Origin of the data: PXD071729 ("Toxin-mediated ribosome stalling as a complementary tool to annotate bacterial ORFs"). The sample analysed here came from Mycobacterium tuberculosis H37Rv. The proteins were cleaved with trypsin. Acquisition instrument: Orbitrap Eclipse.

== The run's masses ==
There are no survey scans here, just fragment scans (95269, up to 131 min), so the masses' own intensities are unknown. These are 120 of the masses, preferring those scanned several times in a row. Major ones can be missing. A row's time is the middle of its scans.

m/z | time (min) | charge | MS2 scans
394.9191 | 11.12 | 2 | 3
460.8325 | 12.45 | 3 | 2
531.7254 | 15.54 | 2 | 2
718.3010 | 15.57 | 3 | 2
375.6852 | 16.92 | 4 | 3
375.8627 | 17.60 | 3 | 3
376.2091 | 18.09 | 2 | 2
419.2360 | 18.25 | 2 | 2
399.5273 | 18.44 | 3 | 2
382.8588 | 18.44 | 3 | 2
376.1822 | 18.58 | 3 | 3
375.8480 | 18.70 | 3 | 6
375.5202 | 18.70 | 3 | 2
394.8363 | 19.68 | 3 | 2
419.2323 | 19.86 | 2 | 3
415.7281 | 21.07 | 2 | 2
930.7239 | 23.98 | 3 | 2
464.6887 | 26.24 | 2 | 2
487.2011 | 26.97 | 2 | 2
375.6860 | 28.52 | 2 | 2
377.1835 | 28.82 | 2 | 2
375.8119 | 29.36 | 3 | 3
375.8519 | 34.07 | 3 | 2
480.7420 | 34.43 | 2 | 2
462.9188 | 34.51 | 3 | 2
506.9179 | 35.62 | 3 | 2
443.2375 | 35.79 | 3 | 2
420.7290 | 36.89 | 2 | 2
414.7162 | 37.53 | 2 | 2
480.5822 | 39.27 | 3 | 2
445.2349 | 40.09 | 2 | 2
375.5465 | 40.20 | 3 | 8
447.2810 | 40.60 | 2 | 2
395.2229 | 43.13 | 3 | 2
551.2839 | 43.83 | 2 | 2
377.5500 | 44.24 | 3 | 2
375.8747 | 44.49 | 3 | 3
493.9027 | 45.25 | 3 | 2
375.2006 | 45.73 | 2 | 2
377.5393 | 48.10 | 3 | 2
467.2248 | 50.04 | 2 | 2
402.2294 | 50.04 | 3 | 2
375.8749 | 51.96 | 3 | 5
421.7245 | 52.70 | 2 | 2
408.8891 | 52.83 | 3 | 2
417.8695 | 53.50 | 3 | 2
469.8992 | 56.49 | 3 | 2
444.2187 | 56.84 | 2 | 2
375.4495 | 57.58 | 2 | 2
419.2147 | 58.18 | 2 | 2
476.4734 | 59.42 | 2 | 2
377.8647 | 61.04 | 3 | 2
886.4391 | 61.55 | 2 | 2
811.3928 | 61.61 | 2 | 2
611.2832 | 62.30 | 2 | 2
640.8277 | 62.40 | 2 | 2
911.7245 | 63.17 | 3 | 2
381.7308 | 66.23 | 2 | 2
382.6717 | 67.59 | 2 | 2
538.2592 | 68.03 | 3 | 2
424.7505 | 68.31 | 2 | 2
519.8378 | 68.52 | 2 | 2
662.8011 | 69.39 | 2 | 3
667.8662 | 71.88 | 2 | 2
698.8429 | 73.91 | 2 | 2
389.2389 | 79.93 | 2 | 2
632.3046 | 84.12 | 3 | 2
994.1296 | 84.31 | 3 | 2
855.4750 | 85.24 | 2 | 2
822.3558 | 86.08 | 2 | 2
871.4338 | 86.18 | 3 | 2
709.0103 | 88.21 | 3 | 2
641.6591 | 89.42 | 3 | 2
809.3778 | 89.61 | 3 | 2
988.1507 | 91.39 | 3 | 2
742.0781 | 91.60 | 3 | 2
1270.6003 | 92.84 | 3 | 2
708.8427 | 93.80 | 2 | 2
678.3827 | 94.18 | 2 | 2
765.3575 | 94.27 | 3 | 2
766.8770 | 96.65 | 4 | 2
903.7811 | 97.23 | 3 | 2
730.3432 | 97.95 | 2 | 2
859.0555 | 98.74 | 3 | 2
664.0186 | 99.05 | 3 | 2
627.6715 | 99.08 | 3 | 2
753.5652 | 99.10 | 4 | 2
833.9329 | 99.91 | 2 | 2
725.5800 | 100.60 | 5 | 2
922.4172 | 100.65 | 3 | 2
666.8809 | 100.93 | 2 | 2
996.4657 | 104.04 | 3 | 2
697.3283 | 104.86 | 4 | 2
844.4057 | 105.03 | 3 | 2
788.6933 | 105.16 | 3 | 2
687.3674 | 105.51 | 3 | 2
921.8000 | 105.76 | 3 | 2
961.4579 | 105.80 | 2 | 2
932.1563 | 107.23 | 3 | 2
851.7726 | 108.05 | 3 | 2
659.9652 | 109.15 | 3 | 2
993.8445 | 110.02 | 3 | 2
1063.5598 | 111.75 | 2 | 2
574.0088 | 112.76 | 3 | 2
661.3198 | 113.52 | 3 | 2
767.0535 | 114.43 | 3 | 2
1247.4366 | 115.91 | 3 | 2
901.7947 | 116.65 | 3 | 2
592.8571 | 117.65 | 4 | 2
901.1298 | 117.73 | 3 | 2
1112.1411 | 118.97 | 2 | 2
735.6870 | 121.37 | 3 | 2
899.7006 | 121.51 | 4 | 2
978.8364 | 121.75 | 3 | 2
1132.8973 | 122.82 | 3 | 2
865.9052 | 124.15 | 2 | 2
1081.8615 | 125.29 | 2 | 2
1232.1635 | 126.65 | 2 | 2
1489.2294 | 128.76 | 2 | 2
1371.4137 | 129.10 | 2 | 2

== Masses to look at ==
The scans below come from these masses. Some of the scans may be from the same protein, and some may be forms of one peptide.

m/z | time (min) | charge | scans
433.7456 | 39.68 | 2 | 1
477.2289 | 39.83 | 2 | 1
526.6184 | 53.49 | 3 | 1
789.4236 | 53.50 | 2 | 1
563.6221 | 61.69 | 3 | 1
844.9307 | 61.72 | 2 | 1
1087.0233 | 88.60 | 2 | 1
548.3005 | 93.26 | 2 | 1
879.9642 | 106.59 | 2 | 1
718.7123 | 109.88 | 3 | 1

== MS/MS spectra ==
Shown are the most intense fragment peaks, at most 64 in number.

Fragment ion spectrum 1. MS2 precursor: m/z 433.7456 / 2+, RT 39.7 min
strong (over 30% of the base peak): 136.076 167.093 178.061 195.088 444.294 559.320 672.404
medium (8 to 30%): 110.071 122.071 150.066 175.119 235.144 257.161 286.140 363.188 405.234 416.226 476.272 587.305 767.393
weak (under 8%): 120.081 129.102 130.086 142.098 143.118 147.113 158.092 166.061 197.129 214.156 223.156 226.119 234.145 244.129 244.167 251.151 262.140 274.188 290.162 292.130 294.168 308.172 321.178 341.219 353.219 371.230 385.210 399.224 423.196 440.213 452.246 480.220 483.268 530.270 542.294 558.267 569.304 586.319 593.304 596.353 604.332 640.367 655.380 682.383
Sequences that fit:
1) GHLDGIVR	99%
Peak labels:
- 110.071: immonium H
- 158.092: y1-NH3
- 167.093: a2
- 175.119: y1
- 195.088: b2
- 223.156: int(HL-CO)
- 251.151: int(HL)
- 257.161: y2-NH3
- 274.188: y2
- 286.140: int(LDG)
- 290.162: b3-H2O
- 308.172: b3
- 385.210: int(DGIV)
- 399.224: int(LDGI)
- 405.234: y7^2
- 423.196: b4
- 444.294: y4
- 480.220: b5
- 542.294: y5-NH3
- 559.320: y5
- 593.304: b6
- 655.380: y6-NH3
- 672.404: y6
Likely co-fragmented peptide: VYQLTDK, 2+, precursor 433.73. Ions: y1 147.113, y2 262.140, y3 363.188, y4 476.272, y5 604.332, y6 767.393

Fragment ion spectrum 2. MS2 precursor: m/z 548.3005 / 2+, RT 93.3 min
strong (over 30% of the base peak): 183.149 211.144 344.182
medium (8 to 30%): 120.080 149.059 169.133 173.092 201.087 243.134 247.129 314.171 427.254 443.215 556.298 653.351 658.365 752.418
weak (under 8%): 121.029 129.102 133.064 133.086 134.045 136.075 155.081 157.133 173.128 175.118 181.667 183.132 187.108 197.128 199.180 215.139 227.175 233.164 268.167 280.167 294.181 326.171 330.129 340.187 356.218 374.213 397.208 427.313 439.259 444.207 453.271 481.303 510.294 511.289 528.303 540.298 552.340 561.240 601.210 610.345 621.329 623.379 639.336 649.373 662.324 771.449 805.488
Sequences that fit:
1) AEILEPVPLD	99%
Peak labels:
- 134.045: y1
- 169.133: int(PV-CO)
- 173.092: a2
- 183.149: int(PL-CO)
- 197.128: int(PV)
- 199.180: int(IL-CO)
- 201.087: b2
- 211.144: int(PL)
- 215.139: int(EI-CO)
- 227.175: int(IL)
- 243.134: int(EI)
- 247.129: y2
- 294.181: int(PVP)
- 314.171: b3
- 326.171: y3-H2O
- 340.187: int(LEP)
- 344.182: y3
- 356.218: int(EIL)
- 427.254: b4
- 453.271: int(ILEP)
- 528.303: a5
- 540.298: y5
- 556.298: b5
- 653.351: b6
- 752.418: b7

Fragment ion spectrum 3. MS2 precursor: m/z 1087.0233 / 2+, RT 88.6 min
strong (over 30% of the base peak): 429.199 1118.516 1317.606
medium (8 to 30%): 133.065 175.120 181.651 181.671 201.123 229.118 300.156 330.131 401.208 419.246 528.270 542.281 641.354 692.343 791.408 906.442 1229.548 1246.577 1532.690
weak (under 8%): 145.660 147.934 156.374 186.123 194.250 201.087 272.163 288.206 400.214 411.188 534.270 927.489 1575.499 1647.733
Sequences that fit:
1) VEAEVLSQAQPDDVSADMLR	99%
Peak labels:
- 175.120: y1
- 201.087: int(EA)
- 201.123: a2
- 229.118: b2
- 272.163: a3
- 288.206: y2
- 300.156: b3
- 330.131: int(EAE)
- 411.188: b4-H2O
- 419.246: y3
- 429.199: b4
- 528.270: b5
- 534.270: y4
- 641.354: b6
- 692.343: y6
- 791.408: y7
- 906.442: y8
- 927.489: b9
- 1118.516: y10
- 1229.548: y11-NH3
- 1246.577: y11
- 1317.606: y12
- 1532.690: y14

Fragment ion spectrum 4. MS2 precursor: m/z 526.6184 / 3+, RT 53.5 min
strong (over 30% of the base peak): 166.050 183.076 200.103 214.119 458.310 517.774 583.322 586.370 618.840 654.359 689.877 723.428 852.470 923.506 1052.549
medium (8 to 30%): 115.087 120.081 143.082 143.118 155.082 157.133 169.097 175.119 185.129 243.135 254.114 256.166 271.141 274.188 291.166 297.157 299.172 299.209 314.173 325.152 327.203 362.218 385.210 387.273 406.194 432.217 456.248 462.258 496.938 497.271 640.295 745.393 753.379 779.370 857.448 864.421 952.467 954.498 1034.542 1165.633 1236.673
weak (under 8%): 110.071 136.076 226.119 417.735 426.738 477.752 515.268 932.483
Sequences that fit:
1) AQAAALEAEHQAIVR	99%
Peak labels:
- 110.071: immonium H
- 115.087: int(AA-CO)
- 143.082: int(AA)
- 157.133: int(AL-CO)
- 175.119: y1
- 183.076: b2-NH3
- 185.129: int(AL)
- 200.103: b2
- 214.119: int(AAA)
- 243.135: int(LE)
- 254.114: b3-NH3
- 256.166: int(AAL)
- 271.141: b3
- 274.188: y2
- 314.173: int(ALE)
- 325.152: b4-NH3
- 327.203: int(AAAL)
- 362.218: y6^2
- 385.210: int(AALE)
- 387.273: y3
- 417.735: y7-H2O^2
- 426.738: y7^2
- 458.310: y4
- 462.258: y8^2
- 517.774: y9-H2O^2
- 583.322: y10^2
- 586.370: y5
- 618.840: y11^2
- 654.359: y12^2
- 689.877: y13^2
- 723.428: y6
- 745.393: y14-NH3^2
- 852.470: y7
- 923.506: y8
- 1034.542: y9-H2O
- 1052.549: y9
- 1165.633: y10
- 1236.673: y11
Likely co-fragmented peptide: VAQISFDSGK, 2+, precursor 526.27. Ions: y3 291.166, b3 299.172, y4 406.194, y6 640.295, y7 753.379

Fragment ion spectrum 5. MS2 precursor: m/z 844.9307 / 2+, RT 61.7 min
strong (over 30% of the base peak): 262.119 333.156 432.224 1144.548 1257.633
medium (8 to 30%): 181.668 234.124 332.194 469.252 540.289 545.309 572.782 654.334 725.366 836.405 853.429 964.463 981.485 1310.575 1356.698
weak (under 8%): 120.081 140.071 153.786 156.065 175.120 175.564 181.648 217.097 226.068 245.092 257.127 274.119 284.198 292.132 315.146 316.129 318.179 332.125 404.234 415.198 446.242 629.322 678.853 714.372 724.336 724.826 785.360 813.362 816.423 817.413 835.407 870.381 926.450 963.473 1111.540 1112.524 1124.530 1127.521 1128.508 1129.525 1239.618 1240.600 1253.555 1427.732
Sequences that fit:
1) NFAVIYQQANAHGQK	99%
Peak labels:
- 120.081: immonium F
- 234.124: a2
- 245.092: b2-NH3
- 262.119: b2
- 284.198: int(AVI)
- 315.146: b3-H2O
- 316.129: b3-NH3
- 318.179: int(FAV)
- 332.194: y3
- 333.156: b3
- 415.198: b4-NH3
- 432.224: b4
- 469.252: y4
- 540.289: y5
- 545.309: b5
- 572.782: y10^2
- 629.322: y11^2
- 654.334: y6
- 678.853: y12^2
- 714.372: y13^2
- 725.366: y7
- 853.429: y8
- 964.463: y9-NH3
- 981.485: y9
- 1127.521: y10-NH3
- 1144.548: y10
- 1240.600: y11-NH3
- 1257.633: y11
- 1356.698: y12
- 1427.732: y13

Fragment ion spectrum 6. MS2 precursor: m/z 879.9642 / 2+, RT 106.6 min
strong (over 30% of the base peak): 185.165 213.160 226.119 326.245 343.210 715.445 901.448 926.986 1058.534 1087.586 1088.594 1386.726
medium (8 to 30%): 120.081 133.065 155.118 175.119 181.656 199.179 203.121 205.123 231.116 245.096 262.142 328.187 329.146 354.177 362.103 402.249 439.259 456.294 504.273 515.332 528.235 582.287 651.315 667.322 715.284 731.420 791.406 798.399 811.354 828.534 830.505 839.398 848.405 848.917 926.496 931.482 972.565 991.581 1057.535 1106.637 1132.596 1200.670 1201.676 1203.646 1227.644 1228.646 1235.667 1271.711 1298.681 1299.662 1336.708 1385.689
Sequences that fit:
1) VMAADAIDAAVQFIPAR	99%
Peak labels:
- 120.081: immonium F
- 175.119: y1
- 203.121: a2
- 231.116: b2
- 329.146: int(AADA)
- 343.210: y3
- 456.294: y4
- 731.420: y6
- 972.565: y9
- 1087.586: y10
- 1088.594: y10 M+1
- 1200.670: y11
- 1201.676: y11 M+1
- 1271.711: y12
- 1386.726: y13

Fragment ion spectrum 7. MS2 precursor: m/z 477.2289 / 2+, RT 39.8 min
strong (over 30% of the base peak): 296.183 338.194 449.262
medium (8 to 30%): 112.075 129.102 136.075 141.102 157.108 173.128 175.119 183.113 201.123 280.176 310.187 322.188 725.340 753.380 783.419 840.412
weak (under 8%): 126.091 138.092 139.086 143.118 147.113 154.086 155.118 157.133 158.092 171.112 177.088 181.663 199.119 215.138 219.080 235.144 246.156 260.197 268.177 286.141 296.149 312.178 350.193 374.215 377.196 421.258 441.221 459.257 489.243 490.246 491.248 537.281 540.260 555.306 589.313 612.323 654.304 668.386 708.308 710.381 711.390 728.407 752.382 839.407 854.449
Sequences that fit:
1) EVANYMAR	90%
Peak labels:
- 136.075: immonium Y
- 157.108: y1-H2O
- 158.092: y1-NH3
- 175.119: y1
- 201.123: a2
- 246.156: y2
- 377.196: y3
- 540.260: y4
- 654.304: y5
- 708.308: b6
- 725.340: y6

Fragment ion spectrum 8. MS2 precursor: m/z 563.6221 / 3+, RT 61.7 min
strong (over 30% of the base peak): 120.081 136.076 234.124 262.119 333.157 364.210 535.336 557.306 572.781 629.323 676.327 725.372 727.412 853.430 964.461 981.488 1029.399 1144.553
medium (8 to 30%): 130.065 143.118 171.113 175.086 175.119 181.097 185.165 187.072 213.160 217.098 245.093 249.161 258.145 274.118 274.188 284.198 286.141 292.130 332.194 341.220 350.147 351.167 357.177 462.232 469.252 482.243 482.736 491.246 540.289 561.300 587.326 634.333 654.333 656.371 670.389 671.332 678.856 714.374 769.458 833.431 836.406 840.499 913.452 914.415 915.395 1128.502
Same neutral mass as scan 5, at another charge and at about the same time. Shared peaks include that scan's y7, y8, y9, y10, y10^2, y11^2, y12^2 and y13^2.
Sequences that fit:
1) NFAVIYQQANAHGQK	99%
Peak labels:
- 120.081: immonium F
- 136.076: immonium Y
- 143.118: int(AV-CO)
- 171.113: int(AV)
- 185.165: int(VI-CO)
- 213.160: int(VI)
- 234.124: a2
- 245.093: b2-NH3
- 258.145: y2-NH3
- 262.119: b2
- 284.198: int(AVI)
- 292.130: int(YQ)
- 332.194: y3
- 333.157: b3
- 469.252: y4
- 482.736: y9-NH3^2
- 491.246: y9^2
- 540.289: y5
- 572.781: y10^2
- 629.323: y11^2
- 654.333: y6
- 678.856: y12^2
- 714.374: y13^2
- 725.372: y7
- 836.406: y8-NH3
- 853.430: y8
- 964.461: y9-NH3
- 981.488: y9
- 1144.553: y10
Likely co-fragmented peptide: ALGHGEFSDVDVDTAR, 3+, precursor 563.60. Ions: y1 175.119, y4 462.232, y5 561.300, y6 676.327, b11 1128.502

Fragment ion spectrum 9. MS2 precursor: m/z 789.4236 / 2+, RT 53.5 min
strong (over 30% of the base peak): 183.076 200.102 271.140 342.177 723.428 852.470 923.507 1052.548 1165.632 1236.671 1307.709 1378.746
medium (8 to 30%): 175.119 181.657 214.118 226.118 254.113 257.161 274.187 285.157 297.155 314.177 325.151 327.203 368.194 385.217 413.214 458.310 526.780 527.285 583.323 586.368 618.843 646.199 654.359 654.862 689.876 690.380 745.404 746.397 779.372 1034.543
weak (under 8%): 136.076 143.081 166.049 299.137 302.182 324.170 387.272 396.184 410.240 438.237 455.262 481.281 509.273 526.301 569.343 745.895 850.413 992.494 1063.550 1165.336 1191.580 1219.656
Same neutral mass as scan 4, in a different charge state and at about the same time. Shared peaks include that scan's y8, y9, y10, y10^2, y11, y11^2, y12^2 and y13^2.
Sequences that fit:
1) AQAAALEAEHQAIVR	99%
Peak labels:
- 143.081: int(AA)
- 175.119: y1
- 183.076: b2-NH3
- 200.102: b2
- 214.118: int(AAA)
- 254.113: b3-NH3
- 257.161: y2-NH3
- 271.140: b3
- 274.187: y2
- 324.170: b4-H2O
- 325.151: b4-NH3
- 327.203: int(AAAL)
- 342.177: b4
- 387.272: y3
- 396.184: b5-NH3
- 413.214: b5
- 458.310: y4
- 509.273: b6-NH3
- 526.301: b6
- 526.780: y9^2
- 527.285: y9^2 M+1
- 569.343: y5-NH3
- 583.323: y10^2
- 586.368: y5
- 618.843: y11^2
- 654.359: y12^2
- 654.862: y12^2 M+1
- 689.876: y13^2
- 690.380: y13^2 M+1
- 723.428: y6
- 852.470: y7
- 923.507: y8
- 1034.543: y9-H2O
- 1052.548: y9
- 1165.632: y10
- 1191.580: b12
- 1219.656: y11-NH3
- 1236.671: y11
- 1307.709: y12
- 1378.746: y13

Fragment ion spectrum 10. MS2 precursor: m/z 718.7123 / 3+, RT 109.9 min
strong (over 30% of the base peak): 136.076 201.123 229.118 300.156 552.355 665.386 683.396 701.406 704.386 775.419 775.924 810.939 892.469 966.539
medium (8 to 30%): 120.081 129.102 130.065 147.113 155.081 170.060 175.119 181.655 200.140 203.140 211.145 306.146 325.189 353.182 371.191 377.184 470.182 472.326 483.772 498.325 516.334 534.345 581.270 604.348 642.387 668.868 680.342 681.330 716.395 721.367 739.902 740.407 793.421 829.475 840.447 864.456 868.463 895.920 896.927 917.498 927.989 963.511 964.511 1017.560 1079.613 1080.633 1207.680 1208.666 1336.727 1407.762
Sequences that fit:
1) VEAAYAAAAEGALHLEDILAR	99%
Peak labels:
- 136.076: immonium Y
- 175.119: y1
- 201.123: a2
- 229.118: b2
- 300.156: b3
- 306.146: int(AAY)
- 353.182: b4-H2O
- 371.191: b4
- 377.184: int(AAYA)
- 472.326: y4
- 483.772: y8^2
- 604.348: y11^2
- 668.868: y12^2
- 704.386: y13^2
- 716.395: y6
- 739.902: y14^2
- 740.407: y14^2 M+1
- 775.419: y15^2
- 775.924: y15^2 M+1
- 810.939: y16^2
- 829.475: y7
- 892.469: y17^2
- 927.989: y18^2
- 963.511: y19^2
- 966.539: y8
- 1079.613: y9
- 1207.680: y11
- 1336.727: y12
- 1407.762: y13

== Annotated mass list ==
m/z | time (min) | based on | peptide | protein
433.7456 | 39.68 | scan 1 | GHLDGIVR | csoR
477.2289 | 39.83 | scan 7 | EVANYMAR | glpD2
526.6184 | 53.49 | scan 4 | AQAAALEAEHQAIVR | ESAT-6-like protein (A0A0E8NK05)
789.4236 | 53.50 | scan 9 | AQAAALEAEHQAIVR | ESAT-6-like protein (A0A0E8NK05)
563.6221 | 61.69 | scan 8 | NFAVIYQQANAHGQK | ESAT-6-like protein (A0A0E8NK05)
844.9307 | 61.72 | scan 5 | NFAVIYQQANAHGQK | ESAT-6-like protein (A0A0E8NK05)
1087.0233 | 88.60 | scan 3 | VEAEVLSQAQPDDVSADMLR | glpD2
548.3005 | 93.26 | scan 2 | AEILEPVPLD | glpD2
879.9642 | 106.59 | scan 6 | VMAADAIDAAVQFIPAR | glpD2
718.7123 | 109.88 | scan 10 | VEAAYAAAAEGALHLEDILAR | glpD2

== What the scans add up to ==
- Scans 2, 3, 6, 7 and 10: 5 peptides of Glycerol-3-phosphate dehydrogenase 2 (glpD2, P9WN79). These scans cover residues 393-409, 484-504, 541-568 and 576-585 of its 585 residues.
- Scans 4, 5, 8 and 9: 2 peptides of ESAT-6-like protein (A4S10_04114, A0A0E8NK05). These scans cover residues 19-33 and 60-74 of its 94 residues.